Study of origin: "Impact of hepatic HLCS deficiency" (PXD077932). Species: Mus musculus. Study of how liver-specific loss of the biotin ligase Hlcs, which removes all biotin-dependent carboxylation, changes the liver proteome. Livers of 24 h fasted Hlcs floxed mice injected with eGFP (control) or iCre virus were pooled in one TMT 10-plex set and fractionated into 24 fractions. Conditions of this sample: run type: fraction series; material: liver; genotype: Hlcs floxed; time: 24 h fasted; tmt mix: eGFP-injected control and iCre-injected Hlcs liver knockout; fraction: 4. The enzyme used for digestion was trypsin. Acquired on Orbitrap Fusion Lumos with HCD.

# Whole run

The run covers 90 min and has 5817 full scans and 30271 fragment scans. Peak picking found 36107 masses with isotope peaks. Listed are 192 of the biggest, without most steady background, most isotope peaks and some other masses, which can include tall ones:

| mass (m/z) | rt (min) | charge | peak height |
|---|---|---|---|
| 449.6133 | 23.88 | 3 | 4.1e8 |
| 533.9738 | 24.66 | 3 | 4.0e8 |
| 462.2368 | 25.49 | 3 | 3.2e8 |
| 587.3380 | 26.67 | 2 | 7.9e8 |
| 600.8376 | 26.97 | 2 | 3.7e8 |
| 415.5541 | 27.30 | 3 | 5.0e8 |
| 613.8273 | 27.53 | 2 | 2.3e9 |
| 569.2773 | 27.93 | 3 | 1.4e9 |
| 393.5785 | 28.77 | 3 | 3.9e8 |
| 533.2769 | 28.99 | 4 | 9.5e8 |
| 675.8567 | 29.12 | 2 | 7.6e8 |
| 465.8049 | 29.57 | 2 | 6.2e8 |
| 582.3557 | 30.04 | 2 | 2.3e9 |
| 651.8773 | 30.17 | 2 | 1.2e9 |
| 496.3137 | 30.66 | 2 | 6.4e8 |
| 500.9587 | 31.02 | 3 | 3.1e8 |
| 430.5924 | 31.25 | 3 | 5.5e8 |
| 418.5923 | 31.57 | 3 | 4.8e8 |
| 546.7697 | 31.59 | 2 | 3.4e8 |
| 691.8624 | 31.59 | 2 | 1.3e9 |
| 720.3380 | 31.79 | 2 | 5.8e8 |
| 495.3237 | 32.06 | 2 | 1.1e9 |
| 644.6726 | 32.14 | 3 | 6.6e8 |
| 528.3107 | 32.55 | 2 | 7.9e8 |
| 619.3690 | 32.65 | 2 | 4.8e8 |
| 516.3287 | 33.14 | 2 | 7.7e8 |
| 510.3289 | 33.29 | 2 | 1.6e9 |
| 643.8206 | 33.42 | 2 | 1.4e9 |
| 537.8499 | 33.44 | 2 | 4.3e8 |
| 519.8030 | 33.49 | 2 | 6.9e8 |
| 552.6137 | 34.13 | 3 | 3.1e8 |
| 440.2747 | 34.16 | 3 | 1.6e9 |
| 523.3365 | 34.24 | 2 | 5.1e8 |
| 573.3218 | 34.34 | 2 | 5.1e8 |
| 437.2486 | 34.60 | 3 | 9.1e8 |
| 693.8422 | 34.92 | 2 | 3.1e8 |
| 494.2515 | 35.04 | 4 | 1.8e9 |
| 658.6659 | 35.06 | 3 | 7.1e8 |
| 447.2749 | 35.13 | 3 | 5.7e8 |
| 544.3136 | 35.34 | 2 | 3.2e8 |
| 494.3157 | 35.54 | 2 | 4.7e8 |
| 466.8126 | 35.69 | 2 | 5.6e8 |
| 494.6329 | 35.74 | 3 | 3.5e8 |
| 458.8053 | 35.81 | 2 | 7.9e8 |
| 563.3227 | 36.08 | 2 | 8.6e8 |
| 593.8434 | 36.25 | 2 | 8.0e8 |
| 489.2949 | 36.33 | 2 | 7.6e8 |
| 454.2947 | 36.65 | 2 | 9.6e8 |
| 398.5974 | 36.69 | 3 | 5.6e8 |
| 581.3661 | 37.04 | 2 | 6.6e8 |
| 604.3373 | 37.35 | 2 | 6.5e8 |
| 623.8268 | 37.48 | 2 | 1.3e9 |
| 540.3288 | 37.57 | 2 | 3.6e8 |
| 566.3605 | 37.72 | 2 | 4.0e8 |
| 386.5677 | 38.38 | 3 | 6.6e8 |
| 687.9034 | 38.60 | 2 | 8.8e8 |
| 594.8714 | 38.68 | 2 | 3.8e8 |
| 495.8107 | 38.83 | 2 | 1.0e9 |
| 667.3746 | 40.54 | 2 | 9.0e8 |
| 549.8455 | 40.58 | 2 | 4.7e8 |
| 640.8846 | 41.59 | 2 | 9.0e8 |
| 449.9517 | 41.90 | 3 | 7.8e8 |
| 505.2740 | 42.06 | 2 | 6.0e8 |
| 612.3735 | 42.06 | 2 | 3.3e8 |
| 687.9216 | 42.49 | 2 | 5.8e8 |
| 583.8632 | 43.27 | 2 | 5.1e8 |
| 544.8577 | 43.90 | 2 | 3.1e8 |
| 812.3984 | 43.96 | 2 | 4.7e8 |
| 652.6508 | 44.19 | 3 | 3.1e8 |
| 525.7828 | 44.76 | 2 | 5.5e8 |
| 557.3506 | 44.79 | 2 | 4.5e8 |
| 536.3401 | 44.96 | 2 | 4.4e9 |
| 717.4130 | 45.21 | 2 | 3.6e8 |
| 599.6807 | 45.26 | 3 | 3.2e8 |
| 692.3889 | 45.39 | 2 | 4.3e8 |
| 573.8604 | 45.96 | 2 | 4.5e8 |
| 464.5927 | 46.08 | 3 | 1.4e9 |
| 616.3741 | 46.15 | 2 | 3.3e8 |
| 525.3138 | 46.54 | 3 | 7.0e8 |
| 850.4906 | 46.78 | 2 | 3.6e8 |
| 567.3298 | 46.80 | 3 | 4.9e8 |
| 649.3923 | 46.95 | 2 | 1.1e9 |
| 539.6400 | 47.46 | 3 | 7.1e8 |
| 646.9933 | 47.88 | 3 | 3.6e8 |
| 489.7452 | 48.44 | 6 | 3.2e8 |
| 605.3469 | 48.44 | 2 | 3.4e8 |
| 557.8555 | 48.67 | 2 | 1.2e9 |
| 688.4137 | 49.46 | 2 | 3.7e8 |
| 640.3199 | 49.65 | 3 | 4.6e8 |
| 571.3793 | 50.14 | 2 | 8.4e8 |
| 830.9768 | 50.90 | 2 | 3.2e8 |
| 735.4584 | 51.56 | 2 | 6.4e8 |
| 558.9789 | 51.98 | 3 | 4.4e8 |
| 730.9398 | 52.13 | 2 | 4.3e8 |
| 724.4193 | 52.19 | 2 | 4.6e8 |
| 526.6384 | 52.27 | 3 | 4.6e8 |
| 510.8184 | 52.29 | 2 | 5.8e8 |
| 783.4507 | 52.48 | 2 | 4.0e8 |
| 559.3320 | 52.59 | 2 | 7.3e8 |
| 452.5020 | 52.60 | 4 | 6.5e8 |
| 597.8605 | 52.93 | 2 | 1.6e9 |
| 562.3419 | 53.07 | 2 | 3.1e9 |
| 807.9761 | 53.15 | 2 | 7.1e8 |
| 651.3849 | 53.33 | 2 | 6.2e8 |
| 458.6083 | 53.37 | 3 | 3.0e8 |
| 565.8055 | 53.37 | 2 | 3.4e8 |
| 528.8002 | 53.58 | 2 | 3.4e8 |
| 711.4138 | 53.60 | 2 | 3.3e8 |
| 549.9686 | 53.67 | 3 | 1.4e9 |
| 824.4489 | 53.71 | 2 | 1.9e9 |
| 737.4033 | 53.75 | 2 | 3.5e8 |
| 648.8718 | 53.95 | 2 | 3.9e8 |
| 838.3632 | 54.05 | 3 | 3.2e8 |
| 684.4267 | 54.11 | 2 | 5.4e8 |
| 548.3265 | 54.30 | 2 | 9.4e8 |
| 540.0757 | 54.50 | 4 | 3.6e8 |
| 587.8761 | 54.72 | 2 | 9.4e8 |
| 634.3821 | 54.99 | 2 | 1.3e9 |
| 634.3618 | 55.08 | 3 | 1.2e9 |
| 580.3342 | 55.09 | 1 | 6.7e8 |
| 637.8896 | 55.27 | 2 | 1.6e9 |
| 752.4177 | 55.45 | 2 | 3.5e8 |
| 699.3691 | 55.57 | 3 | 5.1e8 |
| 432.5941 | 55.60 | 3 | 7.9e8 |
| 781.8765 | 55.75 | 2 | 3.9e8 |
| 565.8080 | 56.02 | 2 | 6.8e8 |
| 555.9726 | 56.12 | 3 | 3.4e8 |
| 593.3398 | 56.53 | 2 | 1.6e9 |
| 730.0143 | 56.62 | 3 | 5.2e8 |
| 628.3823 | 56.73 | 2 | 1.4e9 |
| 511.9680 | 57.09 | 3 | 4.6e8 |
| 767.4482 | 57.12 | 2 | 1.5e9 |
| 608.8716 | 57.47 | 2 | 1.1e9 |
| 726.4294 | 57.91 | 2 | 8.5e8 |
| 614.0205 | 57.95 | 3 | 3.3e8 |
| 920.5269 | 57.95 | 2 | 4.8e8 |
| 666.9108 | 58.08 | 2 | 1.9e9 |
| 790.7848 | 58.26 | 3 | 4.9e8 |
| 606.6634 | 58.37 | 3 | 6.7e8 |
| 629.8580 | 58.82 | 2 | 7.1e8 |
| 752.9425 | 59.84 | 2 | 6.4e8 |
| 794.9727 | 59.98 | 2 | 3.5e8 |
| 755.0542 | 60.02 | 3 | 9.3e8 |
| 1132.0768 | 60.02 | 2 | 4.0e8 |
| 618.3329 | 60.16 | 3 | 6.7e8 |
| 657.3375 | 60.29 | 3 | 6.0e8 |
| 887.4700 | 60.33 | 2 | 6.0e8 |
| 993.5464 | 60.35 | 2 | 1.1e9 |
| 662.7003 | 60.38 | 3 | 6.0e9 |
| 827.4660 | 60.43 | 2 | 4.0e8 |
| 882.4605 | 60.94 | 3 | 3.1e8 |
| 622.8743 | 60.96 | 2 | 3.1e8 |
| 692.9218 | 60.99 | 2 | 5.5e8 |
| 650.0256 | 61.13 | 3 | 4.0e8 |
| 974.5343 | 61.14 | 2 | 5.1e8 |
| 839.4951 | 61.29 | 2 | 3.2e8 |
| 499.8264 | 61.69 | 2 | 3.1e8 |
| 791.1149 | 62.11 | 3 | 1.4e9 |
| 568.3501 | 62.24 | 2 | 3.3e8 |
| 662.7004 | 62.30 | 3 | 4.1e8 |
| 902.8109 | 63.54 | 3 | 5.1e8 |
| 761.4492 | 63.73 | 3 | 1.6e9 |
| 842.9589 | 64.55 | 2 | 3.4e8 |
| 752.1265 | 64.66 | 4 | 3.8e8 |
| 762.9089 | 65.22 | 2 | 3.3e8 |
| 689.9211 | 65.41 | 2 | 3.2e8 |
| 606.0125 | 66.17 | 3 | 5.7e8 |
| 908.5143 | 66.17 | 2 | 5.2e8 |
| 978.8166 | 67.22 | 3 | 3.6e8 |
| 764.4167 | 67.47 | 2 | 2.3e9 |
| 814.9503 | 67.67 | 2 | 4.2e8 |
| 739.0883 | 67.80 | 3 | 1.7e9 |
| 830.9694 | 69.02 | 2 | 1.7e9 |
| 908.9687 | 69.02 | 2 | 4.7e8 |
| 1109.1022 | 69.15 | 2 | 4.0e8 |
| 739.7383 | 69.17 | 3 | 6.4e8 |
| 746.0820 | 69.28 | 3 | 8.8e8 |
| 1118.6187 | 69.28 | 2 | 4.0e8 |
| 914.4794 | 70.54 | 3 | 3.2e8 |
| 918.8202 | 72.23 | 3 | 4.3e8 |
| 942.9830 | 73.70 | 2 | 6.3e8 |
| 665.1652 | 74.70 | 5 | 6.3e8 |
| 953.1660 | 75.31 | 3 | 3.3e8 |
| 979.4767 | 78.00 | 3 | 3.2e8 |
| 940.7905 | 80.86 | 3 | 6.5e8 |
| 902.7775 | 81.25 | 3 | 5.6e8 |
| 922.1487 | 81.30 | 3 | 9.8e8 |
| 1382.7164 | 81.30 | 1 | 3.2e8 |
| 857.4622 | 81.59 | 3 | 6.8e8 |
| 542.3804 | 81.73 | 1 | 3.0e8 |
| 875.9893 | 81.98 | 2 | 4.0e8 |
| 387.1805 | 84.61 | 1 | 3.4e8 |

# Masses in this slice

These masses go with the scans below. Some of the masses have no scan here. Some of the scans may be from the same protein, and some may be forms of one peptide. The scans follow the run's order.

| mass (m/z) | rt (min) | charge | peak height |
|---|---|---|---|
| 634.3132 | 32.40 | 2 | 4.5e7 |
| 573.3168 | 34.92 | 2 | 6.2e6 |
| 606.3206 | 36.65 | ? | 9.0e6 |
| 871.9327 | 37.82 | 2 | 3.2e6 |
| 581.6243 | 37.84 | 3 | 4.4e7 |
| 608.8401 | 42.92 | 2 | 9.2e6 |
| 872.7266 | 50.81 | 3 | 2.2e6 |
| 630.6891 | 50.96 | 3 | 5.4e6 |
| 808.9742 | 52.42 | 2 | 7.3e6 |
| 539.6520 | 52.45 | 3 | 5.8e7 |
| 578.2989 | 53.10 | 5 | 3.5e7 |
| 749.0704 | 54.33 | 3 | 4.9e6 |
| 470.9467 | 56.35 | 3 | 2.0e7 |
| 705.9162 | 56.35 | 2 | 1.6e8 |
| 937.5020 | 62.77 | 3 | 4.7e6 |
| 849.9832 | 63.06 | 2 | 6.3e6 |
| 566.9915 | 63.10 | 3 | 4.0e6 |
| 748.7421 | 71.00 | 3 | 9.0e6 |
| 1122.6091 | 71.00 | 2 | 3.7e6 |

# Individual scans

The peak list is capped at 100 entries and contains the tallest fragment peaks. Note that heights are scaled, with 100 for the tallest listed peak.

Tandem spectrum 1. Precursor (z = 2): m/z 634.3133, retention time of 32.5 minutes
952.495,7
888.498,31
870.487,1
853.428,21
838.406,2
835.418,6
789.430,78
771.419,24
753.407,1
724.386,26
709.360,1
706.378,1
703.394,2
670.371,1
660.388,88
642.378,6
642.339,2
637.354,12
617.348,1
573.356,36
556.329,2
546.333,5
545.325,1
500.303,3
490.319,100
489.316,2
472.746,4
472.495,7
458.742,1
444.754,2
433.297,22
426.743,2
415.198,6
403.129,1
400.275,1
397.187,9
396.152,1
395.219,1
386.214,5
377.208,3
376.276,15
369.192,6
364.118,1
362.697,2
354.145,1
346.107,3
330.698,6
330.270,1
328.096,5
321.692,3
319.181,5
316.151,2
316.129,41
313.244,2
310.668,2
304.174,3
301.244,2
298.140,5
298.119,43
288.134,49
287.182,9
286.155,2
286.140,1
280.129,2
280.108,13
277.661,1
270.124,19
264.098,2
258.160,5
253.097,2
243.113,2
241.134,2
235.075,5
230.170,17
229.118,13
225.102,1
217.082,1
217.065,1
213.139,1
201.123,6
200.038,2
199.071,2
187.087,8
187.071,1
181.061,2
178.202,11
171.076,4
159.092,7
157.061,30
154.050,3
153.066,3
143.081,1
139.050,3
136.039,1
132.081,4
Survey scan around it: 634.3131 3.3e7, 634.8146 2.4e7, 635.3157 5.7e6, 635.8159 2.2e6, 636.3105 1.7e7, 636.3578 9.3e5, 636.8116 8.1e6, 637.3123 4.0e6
Assignment: EWVESM(ox)GGK(tmt)
Confidence in the match: confident
Source protein: Hsc70-interacting protein (St13, Q99L47)
Peak identities:
376.276,y1
433.297,y2
490.319,y3
637.354,y4
319.181,y4(2+)
724.386,y5
362.697,y5(2+)
853.428,y6
952.495,y7
316.129,b2
415.198,b3
573.356,y4-CH4SO
287.182,y4-CH4SO(2+)
310.668,y4-NH3(2+)
660.388,y5-CH4SO
706.378,y5-H2O
330.698,y5-CH4SO(2+)
789.430,y6-CH4SO
835.418,y6-H2O
888.498,y7-CH4SO
298.119,b2-H2O
397.187,b3-H2O
288.134,a2
199.071,internal ES-H2O
201.123,internal VE-CO
217.065,internal SM(ox)-H2O
217.082,internal ES
229.118,internal VE
235.075,internal SM(ox)
258.160,internal WV-CO
286.155,internal WV
298.140,internal VES-H2O
316.151,internal VES
346.107,internal ESM(ox)-H2O
364.118,internal ESM(ox)
159.092,imm W
230.170,whole tag

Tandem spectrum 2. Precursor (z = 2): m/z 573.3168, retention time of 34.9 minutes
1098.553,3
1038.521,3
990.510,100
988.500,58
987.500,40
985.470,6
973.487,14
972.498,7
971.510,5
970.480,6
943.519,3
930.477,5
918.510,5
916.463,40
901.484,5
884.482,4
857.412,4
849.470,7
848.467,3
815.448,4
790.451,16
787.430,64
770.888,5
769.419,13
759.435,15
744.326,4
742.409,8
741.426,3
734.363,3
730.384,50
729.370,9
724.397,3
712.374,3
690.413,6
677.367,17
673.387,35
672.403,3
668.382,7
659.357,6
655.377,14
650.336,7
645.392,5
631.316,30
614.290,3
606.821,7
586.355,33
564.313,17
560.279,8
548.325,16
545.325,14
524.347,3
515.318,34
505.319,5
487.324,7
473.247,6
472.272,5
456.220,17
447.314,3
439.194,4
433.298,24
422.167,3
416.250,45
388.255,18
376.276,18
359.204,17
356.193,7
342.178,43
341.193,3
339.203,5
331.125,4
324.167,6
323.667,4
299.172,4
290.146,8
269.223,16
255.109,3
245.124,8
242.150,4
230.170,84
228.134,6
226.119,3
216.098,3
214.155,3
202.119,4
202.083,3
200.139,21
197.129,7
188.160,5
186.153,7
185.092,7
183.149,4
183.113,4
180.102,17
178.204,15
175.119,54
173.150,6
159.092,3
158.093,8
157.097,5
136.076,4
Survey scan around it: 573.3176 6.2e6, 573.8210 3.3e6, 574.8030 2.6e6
Assignment: (tmt)-WVASNPSR
Confidence in the match: confident
Source protein: Complement factor H (Cfh, P06909)
Peak identities:
175.119,y1
359.204,y3
473.247,y4
560.279,y5
631.316,y6
730.384,y7
416.250,b1
515.318,b2
586.355,b3
673.387,b4
787.430,b5
884.482,b6
971.510,b7
158.093,y1-NH3
245.124,y2-NH3
341.193,y3-H2O
342.178,y3-NH3
456.220,y4-NH3
614.290,y6-NH3
712.374,y7-H2O
655.377,b4-H2O
769.419,b5-H2O
388.255,a1
487.324,a2
645.392,a4
759.435,a5
943.519,a7
564.313,precursor-H2O(2+)
157.097,internal PS-CO
185.092,internal PS
202.083,internal SN
159.092,imm W
230.170,whole tag

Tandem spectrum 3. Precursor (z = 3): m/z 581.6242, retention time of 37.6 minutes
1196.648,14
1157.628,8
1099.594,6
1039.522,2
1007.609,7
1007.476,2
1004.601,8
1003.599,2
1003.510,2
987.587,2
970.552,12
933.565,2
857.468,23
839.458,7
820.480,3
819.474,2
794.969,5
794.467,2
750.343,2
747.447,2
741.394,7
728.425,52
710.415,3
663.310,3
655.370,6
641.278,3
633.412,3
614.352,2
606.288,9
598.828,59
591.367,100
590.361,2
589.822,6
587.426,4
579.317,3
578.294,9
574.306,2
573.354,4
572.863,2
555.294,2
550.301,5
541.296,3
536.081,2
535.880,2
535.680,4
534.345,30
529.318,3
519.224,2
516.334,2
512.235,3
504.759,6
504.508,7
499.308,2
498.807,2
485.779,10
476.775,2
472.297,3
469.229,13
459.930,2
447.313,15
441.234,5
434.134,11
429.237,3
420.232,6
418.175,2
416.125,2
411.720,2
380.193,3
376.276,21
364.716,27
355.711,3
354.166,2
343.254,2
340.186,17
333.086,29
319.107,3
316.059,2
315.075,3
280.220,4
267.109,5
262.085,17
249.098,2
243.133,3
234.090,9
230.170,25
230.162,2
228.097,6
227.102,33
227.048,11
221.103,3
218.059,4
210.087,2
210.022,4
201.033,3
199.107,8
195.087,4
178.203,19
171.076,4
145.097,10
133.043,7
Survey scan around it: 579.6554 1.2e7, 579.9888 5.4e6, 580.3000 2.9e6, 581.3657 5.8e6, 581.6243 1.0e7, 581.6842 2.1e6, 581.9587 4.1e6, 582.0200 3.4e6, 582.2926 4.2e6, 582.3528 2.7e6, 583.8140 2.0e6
Assignment: TC(cam)GDIPELEHGSAK(tmt)
Confidence in the match: confident
Source protein: Complement factor H (Cfh, P06909)
Peak identities:
376.276,y1
447.313,y2
534.345,y3
591.367,y4
728.425,y5
364.716,y5(2+)
857.468,y6
429.237,y6(2+)
970.552,y7
485.779,y7(2+)
1099.594,y8
550.301,y8(2+)
1196.648,y9
598.828,y9(2+)
655.370,y10(2+)
741.394,y12(2+)
262.085,b2
319.107,b3
434.134,b4
516.334,y3-H2O
573.354,y4-H2O
710.415,y5-H2O
355.711,y5-H2O(2+)
839.458,y6-H2O
420.232,y6-H2O(2+)
476.775,y7-H2O(2+)
541.296,y8-H2O(2+)
589.822,y9-H2O(2+)
416.125,b4-H2O
234.090,a2
195.087,internal HG
199.107,internal PE-CO
218.059,internal C(cam)G
227.102,internal PE
243.133,internal EL
249.098,internal EH-H2O
267.109,internal EH
333.086,internal C(cam)GD
340.186,internal IPE
380.193,internal LEH
469.229,internal PELE
606.288,internal PELEH
663.310,internal PELEHG
133.043,imm C(cam)
230.170,whole tag

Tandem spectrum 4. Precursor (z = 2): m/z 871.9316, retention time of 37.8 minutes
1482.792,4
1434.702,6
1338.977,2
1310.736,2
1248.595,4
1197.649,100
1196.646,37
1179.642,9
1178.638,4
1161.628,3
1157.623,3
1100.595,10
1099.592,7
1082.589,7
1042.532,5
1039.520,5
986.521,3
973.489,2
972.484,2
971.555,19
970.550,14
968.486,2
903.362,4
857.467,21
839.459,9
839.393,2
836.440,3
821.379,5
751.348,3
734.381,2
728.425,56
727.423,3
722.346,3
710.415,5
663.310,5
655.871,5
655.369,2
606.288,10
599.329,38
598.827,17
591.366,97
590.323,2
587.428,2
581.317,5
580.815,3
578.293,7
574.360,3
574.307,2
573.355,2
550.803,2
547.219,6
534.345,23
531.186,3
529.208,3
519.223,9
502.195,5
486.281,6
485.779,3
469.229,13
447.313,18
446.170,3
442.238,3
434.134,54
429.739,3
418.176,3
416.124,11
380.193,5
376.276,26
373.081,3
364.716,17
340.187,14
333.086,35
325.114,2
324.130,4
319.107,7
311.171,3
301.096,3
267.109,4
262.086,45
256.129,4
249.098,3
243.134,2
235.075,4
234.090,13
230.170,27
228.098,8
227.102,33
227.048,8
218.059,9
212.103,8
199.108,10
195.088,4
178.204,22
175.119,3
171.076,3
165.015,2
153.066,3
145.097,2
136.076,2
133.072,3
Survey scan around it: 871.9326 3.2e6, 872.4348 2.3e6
Same neutral mass as scan 3, in a different charge state and at about the same time. Recurring here: that scan's y5, y6, y7, y7(2+), y8, y9, y9(2+) and y10(2+).
Assignment: TC(cam)GDIPELEHGSAK(tmt)
Confidence in the match: confident
Source protein: Complement factor H (Cfh, P06909)
Peak identities:
376.276,y1
447.313,y2
534.345,y3
591.366,y4
728.425,y5
857.467,y6
970.550,y7
485.779,y7(2+)
1099.592,y8
1196.646,y9
598.827,y9(2+)
655.369,y10(2+)
262.086,b2
319.107,b3
434.134,b4
547.219,b5
573.355,y4-H2O
710.415,y5-H2O
839.459,y6-H2O
1178.638,y9-H2O
301.096,b3-H2O
416.124,b4-H2O
529.208,b5-H2O
234.090,a2
519.223,a5
195.088,internal HG
199.108,internal PE-CO
218.059,internal C(cam)G
227.102,internal PE
243.134,internal EL
249.098,internal EH-H2O
267.109,internal EH
324.130,internal EHG
333.086,internal C(cam)GD
340.187,internal IPE
380.193,internal LEH
446.170,internal C(cam)GDI
469.229,internal PELE
606.288,internal PELEH
663.310,internal PELEHG
230.170,whole tag

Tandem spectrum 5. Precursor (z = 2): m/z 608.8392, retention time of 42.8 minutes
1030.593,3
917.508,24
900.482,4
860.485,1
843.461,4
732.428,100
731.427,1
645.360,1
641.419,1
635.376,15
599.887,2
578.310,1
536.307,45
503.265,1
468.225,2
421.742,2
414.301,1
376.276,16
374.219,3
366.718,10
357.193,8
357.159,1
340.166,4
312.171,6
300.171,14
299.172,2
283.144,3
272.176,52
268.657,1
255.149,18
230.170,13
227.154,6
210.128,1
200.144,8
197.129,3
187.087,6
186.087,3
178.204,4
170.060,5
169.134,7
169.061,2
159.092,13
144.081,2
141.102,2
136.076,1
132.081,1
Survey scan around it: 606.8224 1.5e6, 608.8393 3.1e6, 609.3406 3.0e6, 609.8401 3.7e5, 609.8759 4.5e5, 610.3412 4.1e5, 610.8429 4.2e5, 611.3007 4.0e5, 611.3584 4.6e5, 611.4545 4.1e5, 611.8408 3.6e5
Assignment: WIGQPVC(cam)K(tmt)
Confidence in the match: confident
Source protein: Complement factor H (Cfh, P06909)
Peak identities:
376.276,y1
536.307,y2
635.376,y3
732.428,y4
366.718,y4(2+)
860.485,y5
917.508,y6
1030.593,y7
300.171,b2
357.193,b3
843.461,y5-NH3
900.482,y6-NH3
468.225,b4-NH3
272.176,a2
169.134,internal PV-CO
186.087,internal GQ
197.129,internal PV
299.172,internal IGQ
357.159,internal PVC(cam)
159.092,imm W
230.170,whole tag

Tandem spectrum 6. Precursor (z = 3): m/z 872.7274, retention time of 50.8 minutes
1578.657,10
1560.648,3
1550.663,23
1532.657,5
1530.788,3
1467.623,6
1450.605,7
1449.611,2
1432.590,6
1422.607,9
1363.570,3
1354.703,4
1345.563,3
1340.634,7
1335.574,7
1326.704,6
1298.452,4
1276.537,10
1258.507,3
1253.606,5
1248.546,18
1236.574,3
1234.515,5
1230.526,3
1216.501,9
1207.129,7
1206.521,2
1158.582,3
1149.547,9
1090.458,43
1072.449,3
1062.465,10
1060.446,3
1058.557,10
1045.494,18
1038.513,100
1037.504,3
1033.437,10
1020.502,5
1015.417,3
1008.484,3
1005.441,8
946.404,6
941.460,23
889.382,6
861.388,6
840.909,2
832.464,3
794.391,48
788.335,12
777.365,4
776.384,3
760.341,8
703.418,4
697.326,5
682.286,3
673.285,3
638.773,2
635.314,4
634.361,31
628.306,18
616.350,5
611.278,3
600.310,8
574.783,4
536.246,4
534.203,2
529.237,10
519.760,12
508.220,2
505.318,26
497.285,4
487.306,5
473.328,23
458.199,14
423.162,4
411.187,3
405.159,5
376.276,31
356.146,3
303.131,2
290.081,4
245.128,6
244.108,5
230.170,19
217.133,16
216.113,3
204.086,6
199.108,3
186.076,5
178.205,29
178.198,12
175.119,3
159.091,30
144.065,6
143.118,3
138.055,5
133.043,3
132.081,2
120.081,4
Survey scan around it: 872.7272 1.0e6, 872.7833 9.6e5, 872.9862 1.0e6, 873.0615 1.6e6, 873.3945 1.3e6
Assignment: ERGDAVC(cam)TGSGWSSQPFC(cam)EEK(tmt)
Confidence in the match: confident
Source protein: Complement factor H (Cfh, P06909)
Peak identities:
376.276,y1
505.318,y2
634.361,y3
794.391,y4
941.460,y5
1038.513,y6
519.760,y6(2+)
1253.606,y8
1340.634,y9
458.199,b4
529.237,b5
628.306,b6
788.335,b7
889.382,b8
946.404,b9
1033.437,b10
1090.458,b11
1276.537,b12
638.773,b12(2+)
1363.570,b13
682.286,b13(2+)
1450.605,b14
1578.657,b15
487.306,y2-H2O
616.350,y3-H2O
776.384,y4-H2O
777.365,y4-NH3
1020.502,y6-H2O
1149.547,y7-NH3
574.783,y7-H2O(2+)
1236.574,y8-NH3
611.278,b6-NH3
1015.417,b10-H2O
508.220,b10-H2O(2+)
1072.449,b11-H2O
1345.563,b13-H2O
673.285,b13-H2O(2+)
1432.590,b14-H2O
1560.648,b15-H2O
600.310,a6
760.341,a7
861.388,a8
1005.441,a10
1062.465,a11
1248.546,a12
1335.574,a13
1422.607,a14
1550.663,a15
216.113,internal GW-CO
217.133,internal PF-CO
244.108,internal GW
245.128,internal PF
290.081,internal C(cam)E
303.131,internal SSQ
405.159,internal PFC(cam)
534.203,internal PFC(cam)E
120.081,imm F
133.043,imm C(cam)
159.091,imm W
230.170,whole tag

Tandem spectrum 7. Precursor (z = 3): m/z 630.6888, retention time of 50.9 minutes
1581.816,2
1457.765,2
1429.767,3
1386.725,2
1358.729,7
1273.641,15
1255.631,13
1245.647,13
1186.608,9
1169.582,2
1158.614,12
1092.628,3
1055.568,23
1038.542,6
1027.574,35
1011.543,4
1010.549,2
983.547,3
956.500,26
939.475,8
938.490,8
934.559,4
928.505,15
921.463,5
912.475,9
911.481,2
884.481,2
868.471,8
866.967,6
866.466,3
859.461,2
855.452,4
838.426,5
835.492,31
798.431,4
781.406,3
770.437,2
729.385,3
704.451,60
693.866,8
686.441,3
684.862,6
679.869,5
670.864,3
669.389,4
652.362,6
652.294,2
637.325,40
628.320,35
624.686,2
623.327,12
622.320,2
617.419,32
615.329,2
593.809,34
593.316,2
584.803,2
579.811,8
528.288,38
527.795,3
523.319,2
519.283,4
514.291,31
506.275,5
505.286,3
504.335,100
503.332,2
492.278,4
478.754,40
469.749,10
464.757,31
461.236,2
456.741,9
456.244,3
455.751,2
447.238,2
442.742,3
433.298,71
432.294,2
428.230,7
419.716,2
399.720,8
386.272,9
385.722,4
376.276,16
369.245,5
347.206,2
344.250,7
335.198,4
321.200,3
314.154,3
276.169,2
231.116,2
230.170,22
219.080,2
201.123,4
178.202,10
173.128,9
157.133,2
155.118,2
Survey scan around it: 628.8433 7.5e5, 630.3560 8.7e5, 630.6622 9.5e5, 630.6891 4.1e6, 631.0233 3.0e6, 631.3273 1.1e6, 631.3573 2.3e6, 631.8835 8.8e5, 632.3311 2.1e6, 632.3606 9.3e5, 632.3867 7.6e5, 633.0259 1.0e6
Assignment: (tmt)-RPGEEGTVMSLAGK(tmt)
Confidence in the match: confident
Source protein: Mitochondrial import receptor subunit TOM40 homolog (Tomm40, Q9QYA2)
Peak identities:
376.276,y1
433.298,y2
504.335,y3
617.419,y4
704.451,y5
835.492,y6
934.559,y7
1092.628,y9
386.272,b1
669.389,b4
335.198,b4(2+)
798.431,b5
399.720,b5(2+)
855.452,b6
428.230,b6(2+)
956.500,b7
478.754,b7(2+)
1055.568,b8
528.288,b8(2+)
1186.608,b9
593.809,b9(2+)
1273.641,b10
637.325,b10(2+)
1386.725,b11
693.866,b11(2+)
1457.765,b12
729.385,b12(2+)
686.441,y5-H2O
523.319,b3-NH3
652.362,b4-NH3
781.406,b5-NH3
838.426,b6-NH3
419.716,b6-NH3(2+)
938.490,b7-H2O
939.475,b7-NH3
469.749,b7-H2O(2+)
1038.542,b8-NH3
519.283,b8-H2O(2+)
1169.582,b9-NH3
584.803,b9-H2O(2+)
1255.631,b10-H2O
628.320,b10-H2O(2+)
684.862,b11-H2O(2+)
770.437,a5
928.505,a7
1027.574,a8
1158.614,a9
1245.647,a10
1358.729,a11
1429.767,a12
624.686,precursor-H2O(3+)
173.128,internal TV-CO
201.123,internal TV
219.080,internal MS
231.116,internal VM
230.170,whole tag

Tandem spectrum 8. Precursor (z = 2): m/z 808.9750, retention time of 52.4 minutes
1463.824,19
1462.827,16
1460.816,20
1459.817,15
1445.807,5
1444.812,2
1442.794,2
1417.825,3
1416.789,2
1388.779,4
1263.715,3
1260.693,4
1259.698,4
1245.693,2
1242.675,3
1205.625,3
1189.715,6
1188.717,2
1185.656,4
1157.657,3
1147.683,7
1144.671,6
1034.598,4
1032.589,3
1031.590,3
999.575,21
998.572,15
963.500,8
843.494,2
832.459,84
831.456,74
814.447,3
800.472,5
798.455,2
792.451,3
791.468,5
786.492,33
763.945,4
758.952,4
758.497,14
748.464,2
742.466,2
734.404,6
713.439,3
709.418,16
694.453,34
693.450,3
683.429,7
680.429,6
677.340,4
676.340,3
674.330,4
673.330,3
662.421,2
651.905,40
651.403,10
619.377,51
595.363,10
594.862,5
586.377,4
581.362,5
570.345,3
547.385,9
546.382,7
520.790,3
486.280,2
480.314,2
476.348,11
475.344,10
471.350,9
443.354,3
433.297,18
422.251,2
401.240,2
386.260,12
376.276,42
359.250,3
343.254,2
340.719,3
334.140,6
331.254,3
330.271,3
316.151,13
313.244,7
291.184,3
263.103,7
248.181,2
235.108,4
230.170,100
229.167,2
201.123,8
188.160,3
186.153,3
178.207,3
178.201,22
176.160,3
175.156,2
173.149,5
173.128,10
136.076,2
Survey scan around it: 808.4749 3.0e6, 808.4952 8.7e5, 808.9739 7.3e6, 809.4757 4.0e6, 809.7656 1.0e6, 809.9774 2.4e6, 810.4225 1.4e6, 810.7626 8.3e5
Assignment: TVDLK(tmt)PDWGK(tmt)
Confidence in the match: confident
Source protein: Stress-induced-phosphoprotein 1 (Stip1, Q60864)
Peak identities:
376.276,y1
433.297,y2
619.377,y3
734.404,y4
831.456,y5
1188.717,y6
594.862,y6(2+)
651.403,y7(2+)
201.123,b2
316.151,b3
786.492,b5
998.572,b7
359.250,y1-NH3
173.128,a2
758.497,a5
570.345,internal K(tmt)PD
586.377,internal DLK(tmt)
683.429,internal DLK(tmt)P
230.170,whole tag

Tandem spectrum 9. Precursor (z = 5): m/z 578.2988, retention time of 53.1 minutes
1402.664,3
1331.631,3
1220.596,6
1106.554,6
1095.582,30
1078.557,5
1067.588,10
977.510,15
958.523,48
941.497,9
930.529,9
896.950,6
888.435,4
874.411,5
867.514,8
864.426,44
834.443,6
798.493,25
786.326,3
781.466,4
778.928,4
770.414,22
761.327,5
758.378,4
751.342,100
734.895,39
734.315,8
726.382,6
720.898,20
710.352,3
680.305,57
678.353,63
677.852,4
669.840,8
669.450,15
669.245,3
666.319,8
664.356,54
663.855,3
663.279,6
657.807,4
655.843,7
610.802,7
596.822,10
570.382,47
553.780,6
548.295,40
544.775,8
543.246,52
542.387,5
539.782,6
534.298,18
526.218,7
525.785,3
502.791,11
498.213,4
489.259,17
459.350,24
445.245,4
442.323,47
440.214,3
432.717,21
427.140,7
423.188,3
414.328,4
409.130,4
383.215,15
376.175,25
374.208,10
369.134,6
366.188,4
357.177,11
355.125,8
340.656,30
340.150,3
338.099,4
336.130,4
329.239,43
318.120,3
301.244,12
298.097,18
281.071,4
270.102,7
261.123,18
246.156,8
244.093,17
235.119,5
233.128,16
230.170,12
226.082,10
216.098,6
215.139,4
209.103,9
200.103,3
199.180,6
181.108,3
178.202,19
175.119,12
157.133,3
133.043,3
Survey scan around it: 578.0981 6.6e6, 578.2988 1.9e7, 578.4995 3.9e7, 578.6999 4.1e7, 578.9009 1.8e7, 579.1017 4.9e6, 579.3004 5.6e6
Assignment: (tmt)-VLQVEC(cam)HPYLAQNELIAHC(cam)HAR
Confidence in the match: confident
Source protein: Aldo-keto reductase family 1 member A1 (Akr1a1, Q9JII6)
Peak identities:
175.119,y1
246.156,y2
383.215,y3
543.246,y4
680.305,y5
340.656,y5(2+)
751.342,y6
376.175,y6(2+)
864.426,y7
432.717,y7(2+)
977.510,y8
489.259,y8(2+)
1106.554,y9
553.780,y9(2+)
1220.596,y10
610.802,y10(2+)
710.352,y12(2+)
896.950,y15(2+)
329.239,b1
442.323,b2
570.382,b3
669.450,b4
798.493,b5
958.523,b6
1095.582,b7
548.295,b7(2+)
596.822,b8(2+)
678.353,b9(2+)
734.895,b10(2+)
770.414,b11(2+)
834.443,b12(2+)
366.188,y3-NH3
526.218,y4-NH3
663.279,y5-NH3
734.315,y6-NH3
544.775,y9-H2O(2+)
1331.631,y11-NH3
666.319,y11-NH3(2+)
1402.664,y12-NH3
758.378,y13-NH3(2+)
888.435,y15-NH3(2+)
781.466,b5-NH3
941.497,b6-NH3
1078.557,b7-NH3
539.782,b7-NH3(2+)
669.840,b9-NH3(2+)
726.382,b10-NH3(2+)
301.244,a1
414.328,a2
542.387,a3
930.529,a6
1067.588,a7
181.108,internal AH-CO
200.103,internal AQ
209.103,internal AH
216.098,internal NE-CO
226.082,internal NE-H2O
233.128,internal PY-CO
235.119,internal HP
244.093,internal NE
261.123,internal PY
270.102,internal C(cam)H-CO
298.097,internal C(cam)H
357.177,internal QVE
369.134,internal AHC(cam)
374.208,internal PYL
409.130,internal EC(cam)H-H2O
427.140,internal EC(cam)H
445.245,internal PYLA
133.043,imm C(cam)
230.170,whole tag

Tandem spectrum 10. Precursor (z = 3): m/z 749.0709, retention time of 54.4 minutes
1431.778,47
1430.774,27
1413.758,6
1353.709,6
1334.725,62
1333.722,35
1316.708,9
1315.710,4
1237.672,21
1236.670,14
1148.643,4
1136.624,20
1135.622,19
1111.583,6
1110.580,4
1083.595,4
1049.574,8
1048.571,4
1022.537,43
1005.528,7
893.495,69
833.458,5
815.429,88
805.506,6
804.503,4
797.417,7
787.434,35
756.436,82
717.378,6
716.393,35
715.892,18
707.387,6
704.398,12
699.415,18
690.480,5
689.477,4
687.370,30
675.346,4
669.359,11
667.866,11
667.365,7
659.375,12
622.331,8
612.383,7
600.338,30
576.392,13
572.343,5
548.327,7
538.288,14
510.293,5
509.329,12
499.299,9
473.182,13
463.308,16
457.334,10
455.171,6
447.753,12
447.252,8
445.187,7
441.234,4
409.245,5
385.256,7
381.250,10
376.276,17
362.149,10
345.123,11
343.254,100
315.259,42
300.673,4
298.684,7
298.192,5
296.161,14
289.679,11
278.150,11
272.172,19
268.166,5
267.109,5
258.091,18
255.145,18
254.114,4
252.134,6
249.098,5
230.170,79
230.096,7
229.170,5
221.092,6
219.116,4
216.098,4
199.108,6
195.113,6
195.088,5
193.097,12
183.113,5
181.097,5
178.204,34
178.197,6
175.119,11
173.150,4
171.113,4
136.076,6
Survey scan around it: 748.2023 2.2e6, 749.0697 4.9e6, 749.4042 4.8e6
Assignment: (tmt)-IPC(cam)SQPPTIEHGSINLPR
Confidence in the match: confident
Source protein: Complement factor H (Cfh, P06909)
Peak identities:
175.119,y1
272.172,y2
385.256,y3
499.299,y4
612.383,y5
699.415,y6
756.436,y7
893.495,y8
447.252,y8(2+)
1022.537,y9
1135.622,y10
1236.670,y11
1333.722,y12
667.365,y12(2+)
1430.774,y13
715.892,y13(2+)
343.254,b1
600.338,b3
687.370,b4
815.429,b5
1110.580,b8
255.145,y2-NH3
1315.710,y12-H2O
1413.758,y13-NH3
669.359,b4-H2O
797.417,b5-H2O
315.259,a1
572.343,a3
659.375,a4
787.434,a5
171.113,internal PT-CO
181.097,internal PT-H2O
195.088,internal HG
195.113,internal PP
199.108,internal PT
216.098,internal SQ
230.096,internal PC(cam)-CO
249.098,internal EH-H2O
258.091,internal PC(cam)
267.109,internal EH
278.150,internal PPT-H2O
296.161,internal PPT
345.123,internal PC(cam)S
409.245,internal PPTI
441.234,internal PTIE
473.182,internal PC(cam)SQ
538.288,internal PPTIE
675.346,internal PPTIEH
230.170,whole tag
1111.583,b8 iso1
1136.624,y10 iso1
1237.672,y11 iso1

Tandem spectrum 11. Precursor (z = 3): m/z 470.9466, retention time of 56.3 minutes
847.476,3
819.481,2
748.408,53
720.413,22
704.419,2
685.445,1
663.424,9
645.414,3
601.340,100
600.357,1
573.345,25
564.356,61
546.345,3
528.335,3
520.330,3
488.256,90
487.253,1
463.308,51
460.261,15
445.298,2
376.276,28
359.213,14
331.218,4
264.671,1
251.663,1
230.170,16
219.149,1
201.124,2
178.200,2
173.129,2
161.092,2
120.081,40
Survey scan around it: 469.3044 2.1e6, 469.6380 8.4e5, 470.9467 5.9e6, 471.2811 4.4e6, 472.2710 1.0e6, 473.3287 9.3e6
Assignment: (tmt)-EELFVTSK(tmt)
Confidence in the match: confident
Source protein: Aldo-keto reductase family 1 member A1 (Akr1a1, Q9JII6)
Peak identities:
376.276,y1
463.308,y2
564.356,y3
663.424,y4
359.213,b1
488.256,b2
601.340,b3
748.408,b4
847.476,b5
445.298,y2-H2O
546.345,y3-H2O
645.414,y4-H2O
331.218,a1
460.261,a2
573.345,a3
720.413,a4
819.481,a5
173.129,internal VT-CO
201.124,internal VT
120.081,imm F
230.170,whole tag

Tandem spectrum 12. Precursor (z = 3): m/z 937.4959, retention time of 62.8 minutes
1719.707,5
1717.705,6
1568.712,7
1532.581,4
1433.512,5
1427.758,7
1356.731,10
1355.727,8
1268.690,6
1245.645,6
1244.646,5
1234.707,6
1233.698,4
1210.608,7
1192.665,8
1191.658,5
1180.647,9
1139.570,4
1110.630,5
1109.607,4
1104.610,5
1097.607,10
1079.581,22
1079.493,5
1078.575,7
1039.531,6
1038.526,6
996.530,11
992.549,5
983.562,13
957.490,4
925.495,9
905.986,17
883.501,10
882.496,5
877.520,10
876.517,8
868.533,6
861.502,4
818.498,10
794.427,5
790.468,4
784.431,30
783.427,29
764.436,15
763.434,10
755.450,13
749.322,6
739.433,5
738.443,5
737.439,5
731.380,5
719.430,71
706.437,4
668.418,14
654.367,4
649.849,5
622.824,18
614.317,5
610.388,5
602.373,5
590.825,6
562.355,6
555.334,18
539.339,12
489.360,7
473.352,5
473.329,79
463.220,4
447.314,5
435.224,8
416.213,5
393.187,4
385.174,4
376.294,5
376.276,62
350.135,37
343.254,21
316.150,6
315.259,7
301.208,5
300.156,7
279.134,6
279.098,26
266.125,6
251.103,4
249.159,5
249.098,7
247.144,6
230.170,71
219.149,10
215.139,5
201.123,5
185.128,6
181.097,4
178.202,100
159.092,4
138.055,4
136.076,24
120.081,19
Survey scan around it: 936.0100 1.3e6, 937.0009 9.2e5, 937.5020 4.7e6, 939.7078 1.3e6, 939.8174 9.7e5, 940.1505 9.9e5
Assignment: (tmt)-LPDLSLDNM(ox)IGQSAIAGEEHPK(tmt) via the M+1 peak
Confidence in the match: probable
Alternatives: (tmt)-LPDLSLDNM(ox)IGQ(deam)SAIAGEEHPK(tmt) (unlikely)
Source protein: WD repeat-containing protein 11 (Wdr11, Q8K1X1)
Peak identities (best match):
376.276,y1
473.329,y2
610.388,y3
739.433,y4
925.495,y6
996.530,y7
1109.607,y8
1180.647,y9
590.825,y9(2+)
783.427,y13(2+)
343.254,b1
555.334,b3
668.418,b4
755.450,b5
868.533,b6
983.562,b7
1097.607,b8
1244.646,b9
737.439,b5-H2O
315.259,a1
316.150,internal DLS
230.170,whole tag
738.443,b5-H2O iso1
1245.645,b9 iso1

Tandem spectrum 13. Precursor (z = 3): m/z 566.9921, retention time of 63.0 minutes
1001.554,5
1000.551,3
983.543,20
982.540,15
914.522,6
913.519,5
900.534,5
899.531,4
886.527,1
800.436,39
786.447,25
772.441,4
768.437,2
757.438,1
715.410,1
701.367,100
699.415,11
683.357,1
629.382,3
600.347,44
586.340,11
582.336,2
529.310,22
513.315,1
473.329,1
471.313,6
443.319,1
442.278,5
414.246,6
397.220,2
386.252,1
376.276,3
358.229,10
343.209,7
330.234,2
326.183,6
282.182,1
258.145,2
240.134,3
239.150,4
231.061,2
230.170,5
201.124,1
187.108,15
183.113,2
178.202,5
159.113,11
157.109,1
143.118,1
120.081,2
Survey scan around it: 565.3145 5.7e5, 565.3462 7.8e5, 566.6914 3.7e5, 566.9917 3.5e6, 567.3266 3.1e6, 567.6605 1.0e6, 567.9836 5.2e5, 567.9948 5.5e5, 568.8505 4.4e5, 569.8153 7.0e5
Assignment: (tmt)-QIDDVLSVASVRPA
Confidence in the match: confident
Source protein: Aldo-keto reductase family 1 member A1 (Akr1a1, Q9JII6)
Peak identities:
187.108,y2
343.209,y3
442.278,y4
529.310,y5
600.347,y6
699.415,y7
786.447,y8
899.531,y9
358.229,b1
471.313,b2
586.340,b3
701.367,b4
800.436,b5
913.519,b6
1000.551,b7
326.183,y3-NH3
582.336,y6-H2O
768.437,y8-H2O
683.357,b4-H2O
982.540,b7-H2O
330.234,a1
443.319,a2
772.441,a5
183.113,internal LS-H2O
201.124,internal LS
231.061,internal DD
240.134,internal SVA-H2O
258.145,internal SVA
414.246,internal ASVR
230.170,whole tag

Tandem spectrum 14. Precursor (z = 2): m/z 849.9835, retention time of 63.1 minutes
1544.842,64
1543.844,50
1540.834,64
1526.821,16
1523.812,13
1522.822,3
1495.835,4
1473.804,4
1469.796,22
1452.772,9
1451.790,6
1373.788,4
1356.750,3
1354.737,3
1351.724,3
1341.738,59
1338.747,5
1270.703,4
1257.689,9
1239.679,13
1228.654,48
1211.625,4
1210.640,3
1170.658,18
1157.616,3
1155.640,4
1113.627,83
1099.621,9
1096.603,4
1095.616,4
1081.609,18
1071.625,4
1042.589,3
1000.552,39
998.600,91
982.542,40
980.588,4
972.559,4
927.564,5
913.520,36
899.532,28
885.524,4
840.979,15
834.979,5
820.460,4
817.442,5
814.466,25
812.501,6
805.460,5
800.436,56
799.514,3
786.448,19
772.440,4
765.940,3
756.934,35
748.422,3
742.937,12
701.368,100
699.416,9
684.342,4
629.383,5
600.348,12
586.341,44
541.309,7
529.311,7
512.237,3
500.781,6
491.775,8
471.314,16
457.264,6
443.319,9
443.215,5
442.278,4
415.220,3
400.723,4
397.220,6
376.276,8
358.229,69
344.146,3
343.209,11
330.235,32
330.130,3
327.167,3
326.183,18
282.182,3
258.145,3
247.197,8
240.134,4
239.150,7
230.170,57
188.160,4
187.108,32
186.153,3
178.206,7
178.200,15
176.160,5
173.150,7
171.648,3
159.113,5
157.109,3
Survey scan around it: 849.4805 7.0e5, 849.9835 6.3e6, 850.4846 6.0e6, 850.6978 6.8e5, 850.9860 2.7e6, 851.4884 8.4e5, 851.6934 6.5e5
The same neutral mass as scan 13, in a different charge state and at about the same time. Shared peaks include that scan's y2, y3, y4, y5, y6, y7, y8 and y9.
Assignment: (tmt)-QIDDVLSVASVRPA
Confidence in the match: confident
Source protein: Aldo-keto reductase family 1 member A1 (Akr1a1, Q9JII6)
Peak identities:
187.108,y2
343.209,y3
442.278,y4
529.311,y5
600.348,y6
699.416,y7
786.448,y8
899.532,y9
998.600,y10
1113.627,y11
1228.654,y12
1341.738,y13
358.229,b1
471.314,b2
586.341,b3
701.368,b4
800.436,b5
913.520,b6
1000.552,b7
1099.621,b8
1170.658,b9
1257.689,b10
1356.750,b11
756.934,b12(2+)
805.460,b13(2+)
326.183,y3-NH3
980.588,y10-H2O
1095.616,y11-H2O
1096.603,y11-NH3
1210.640,y12-H2O
1211.625,y12-NH3
684.342,b4-NH3
982.542,b7-H2O
1081.609,b8-H2O
1239.679,b10-H2O
1338.747,b11-H2O
1495.835,b12-NH3
748.422,b12-NH3(2+)
330.235,a1
443.319,a2
772.440,a5
885.524,a6
972.559,a7
1071.625,a8
840.979,precursor-H2O(2+)
240.134,internal SVA-H2O
258.145,internal SVA
330.130,internal DDV
344.146,internal IDD
415.220,internal DVLS
443.215,internal IDDV
230.170,whole tag

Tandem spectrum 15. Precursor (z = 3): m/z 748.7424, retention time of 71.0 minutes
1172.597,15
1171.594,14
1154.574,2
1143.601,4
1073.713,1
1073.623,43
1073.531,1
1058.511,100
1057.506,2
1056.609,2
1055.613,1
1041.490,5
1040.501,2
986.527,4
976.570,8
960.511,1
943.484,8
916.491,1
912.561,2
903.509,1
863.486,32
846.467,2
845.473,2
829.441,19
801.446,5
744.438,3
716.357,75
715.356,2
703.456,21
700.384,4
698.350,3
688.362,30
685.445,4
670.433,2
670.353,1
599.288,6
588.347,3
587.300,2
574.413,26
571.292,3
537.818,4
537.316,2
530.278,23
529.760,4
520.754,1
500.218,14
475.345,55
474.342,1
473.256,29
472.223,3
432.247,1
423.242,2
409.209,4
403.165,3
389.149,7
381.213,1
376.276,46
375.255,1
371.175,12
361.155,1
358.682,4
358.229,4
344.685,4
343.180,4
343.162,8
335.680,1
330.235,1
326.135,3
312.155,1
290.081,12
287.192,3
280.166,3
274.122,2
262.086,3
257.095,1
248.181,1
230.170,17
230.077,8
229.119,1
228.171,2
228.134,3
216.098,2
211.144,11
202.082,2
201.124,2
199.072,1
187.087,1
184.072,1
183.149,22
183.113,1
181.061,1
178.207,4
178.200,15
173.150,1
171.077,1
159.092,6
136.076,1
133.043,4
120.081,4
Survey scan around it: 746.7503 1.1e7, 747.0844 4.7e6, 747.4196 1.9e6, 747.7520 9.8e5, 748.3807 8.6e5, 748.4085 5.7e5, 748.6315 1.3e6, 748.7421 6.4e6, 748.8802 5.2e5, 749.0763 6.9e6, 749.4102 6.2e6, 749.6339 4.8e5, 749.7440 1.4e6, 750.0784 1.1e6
Assignment: (tmt)-GADGWINDIPLC(cam)EVVK(tmt)
Confidence in the match: confident
Source protein: Complement factor H (Cfh, P06909)
Peak identities:
376.276,y1
475.345,y2
574.413,y3
703.456,y4
863.486,y5
432.247,y5(2+)
976.570,y6
1073.623,y7
537.316,y7(2+)
287.192,b1
358.229,b2
473.256,b3
530.278,b4
716.357,b5
829.441,b6
943.484,b7
1058.511,b8
1171.594,b9
685.445,y4-H2O
845.473,y5-H2O
846.467,y5-NH3
423.242,y5-H2O(2+)
1055.613,y7-H2O
698.350,b5-H2O
1040.501,b8-H2O
1041.490,b8-NH3
1154.574,b9-NH3
330.235,a2
688.362,a5
801.446,a6
1143.601,a9
183.149,internal IP-CO
201.124,internal DI-CO
202.082,internal ND-CO
211.144,internal IP
228.134,internal IN
229.119,internal DI
230.077,internal ND
262.086,internal C(cam)E-CO
274.122,internal LC(cam)
290.081,internal C(cam)E
343.162,internal IND
371.175,internal PLC(cam)
389.149,internal C(cam)EV
403.165,internal LC(cam)E
472.223,internal DGWI
500.218,internal PLC(cam)E
599.288,internal PLC(cam)EV
133.043,imm C(cam)
159.092,imm W
230.170,whole tag
1056.609,y7-H2O iso1
1172.597,b9 iso1

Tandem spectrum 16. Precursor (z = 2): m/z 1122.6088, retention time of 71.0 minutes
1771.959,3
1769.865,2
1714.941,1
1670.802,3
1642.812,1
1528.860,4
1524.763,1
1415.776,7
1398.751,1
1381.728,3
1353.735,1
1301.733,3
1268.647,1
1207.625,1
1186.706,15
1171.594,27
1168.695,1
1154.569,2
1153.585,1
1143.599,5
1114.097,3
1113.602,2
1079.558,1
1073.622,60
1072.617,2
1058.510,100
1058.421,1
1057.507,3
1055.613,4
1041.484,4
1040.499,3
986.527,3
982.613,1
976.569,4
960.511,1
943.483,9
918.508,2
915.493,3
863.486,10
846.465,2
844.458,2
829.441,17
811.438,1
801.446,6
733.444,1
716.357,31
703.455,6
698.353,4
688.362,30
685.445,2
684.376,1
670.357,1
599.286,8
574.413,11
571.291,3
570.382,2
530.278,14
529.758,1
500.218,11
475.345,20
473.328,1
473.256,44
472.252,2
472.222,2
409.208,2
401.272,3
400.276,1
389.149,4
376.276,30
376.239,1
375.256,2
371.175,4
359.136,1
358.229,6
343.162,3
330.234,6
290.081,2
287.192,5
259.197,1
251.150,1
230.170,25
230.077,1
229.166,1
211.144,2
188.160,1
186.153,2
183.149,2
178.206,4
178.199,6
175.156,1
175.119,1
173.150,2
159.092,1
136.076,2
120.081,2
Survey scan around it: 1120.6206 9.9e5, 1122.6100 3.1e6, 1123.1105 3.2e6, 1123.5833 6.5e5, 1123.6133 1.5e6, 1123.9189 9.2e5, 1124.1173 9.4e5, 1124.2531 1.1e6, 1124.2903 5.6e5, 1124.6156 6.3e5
Same neutral mass as scan 15, at another charge and at about the same time. Shared peaks include that scan's b9, y1, y2, y3, y4, y5, y6 and y7.
Assignment: (tmt)-GADGWINDIPLC(cam)EVVK(tmt)
Confidence in the match: confident
Source protein: Complement factor H (Cfh, P06909)
Peak identities:
376.276,y1
475.345,y2
574.413,y3
703.455,y4
863.486,y5
976.569,y6
1073.622,y7
1186.706,y8
1301.733,y9
1415.776,y10
1528.860,y11
1714.941,y12
1771.959,y13
287.192,b1
358.229,b2
473.256,b3
530.278,b4
716.357,b5
829.441,b6
943.483,b7
1058.510,b8
1171.594,b9
1268.647,b10
1381.728,b11
1670.802,b13
1769.865,b14
685.445,y4-H2O
846.465,y5-NH3
1055.613,y7-H2O
1168.695,y8-H2O
1398.751,y10-NH3
698.353,b5-H2O
811.438,b6-H2O
1040.499,b8-H2O
1041.484,b8-NH3
1153.585,b9-H2O
1154.569,b9-NH3
259.197,a1
330.234,a2
688.362,a5
801.446,a6
915.493,a7
1143.599,a9
1353.735,a11
1642.812,a13
1113.602,precursor-H2O(2+)
1114.097,precursor-NH3(2+)
183.149,internal IP-CO
211.144,internal IP
230.077,internal ND
290.081,internal C(cam)E
343.162,internal IND
359.136,internal DGW
371.175,internal PLC(cam)
389.149,internal C(cam)EV
472.222,internal DGWI
500.218,internal PLC(cam)E
599.286,internal PLC(cam)EV
159.092,imm W
230.170,whole tag

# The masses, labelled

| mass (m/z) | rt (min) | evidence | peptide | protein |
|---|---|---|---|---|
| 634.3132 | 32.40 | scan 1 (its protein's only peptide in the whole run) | EWVESM(ox)GGK(tmt) | St13 (rests on one peptide) |
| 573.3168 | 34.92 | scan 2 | (tmt)-WVASNPSR | Cfh |
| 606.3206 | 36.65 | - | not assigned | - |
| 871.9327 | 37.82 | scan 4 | TC(cam)GDIPELEHGSAK(tmt) | Cfh |
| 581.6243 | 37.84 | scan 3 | TC(cam)GDIPELEHGSAK(tmt) | Cfh |
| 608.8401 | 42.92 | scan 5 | WIGQPVC(cam)K(tmt) | Cfh |
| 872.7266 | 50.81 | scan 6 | ERGDAVC(cam)TGSGWSSQPFC(cam)EEK(tmt) | Cfh |
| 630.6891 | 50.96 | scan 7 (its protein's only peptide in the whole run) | (tmt)-RPGEEGTVMSLAGK(tmt) | Tomm40 (rests on one peptide) |
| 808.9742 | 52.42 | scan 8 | TVDLK(tmt)PDWGK(tmt) | Stip1 |
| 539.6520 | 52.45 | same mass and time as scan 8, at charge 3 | TVDLK(tmt)PDWGK(tmt) | Stip1 |
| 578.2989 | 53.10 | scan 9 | (tmt)-VLQVEC(cam)HPYLAQNELIAHC(cam)HAR | Akr1a1 |
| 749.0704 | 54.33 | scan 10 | (tmt)-IPC(cam)SQPPTIEHGSINLPR | Cfh |
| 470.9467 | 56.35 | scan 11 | (tmt)-EELFVTSK(tmt) | Akr1a1 |
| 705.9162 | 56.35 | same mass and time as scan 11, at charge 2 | (tmt)-EELFVTSK(tmt) | Akr1a1 |
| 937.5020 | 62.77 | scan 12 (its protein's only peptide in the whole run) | (tmt)-LPDLSLDNM(ox)IGQSAIAGEEHPK(tmt) via the M+1 peak | Wdr11 (rests on one peptide) |
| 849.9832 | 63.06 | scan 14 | (tmt)-QIDDVLSVASVRPA | Akr1a1 |
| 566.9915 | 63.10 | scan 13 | (tmt)-QIDDVLSVASVRPA | Akr1a1 |
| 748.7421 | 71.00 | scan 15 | (tmt)-GADGWINDIPLC(cam)EVVK(tmt) | Cfh |
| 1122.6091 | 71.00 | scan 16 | (tmt)-GADGWINDIPLC(cam)EVVK(tmt) | Cfh |

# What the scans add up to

- Scans 2, 3, 4, 5, 6, 10, 15 and 16: 6 peptides of Complement factor H (Cfh, P06909). These scans cover residues 71-78, 130-145, 245-265, 689-702, 865-882 and 1042-1049 of its 1234 residues.
- Scans 9, 11, 13 and 14: 3 peptides of Aldo-keto reductase family 1 member A1 (Akr1a1, Q9JII6). These scans cover residues 73-80 and 168-203 of its 325 residues.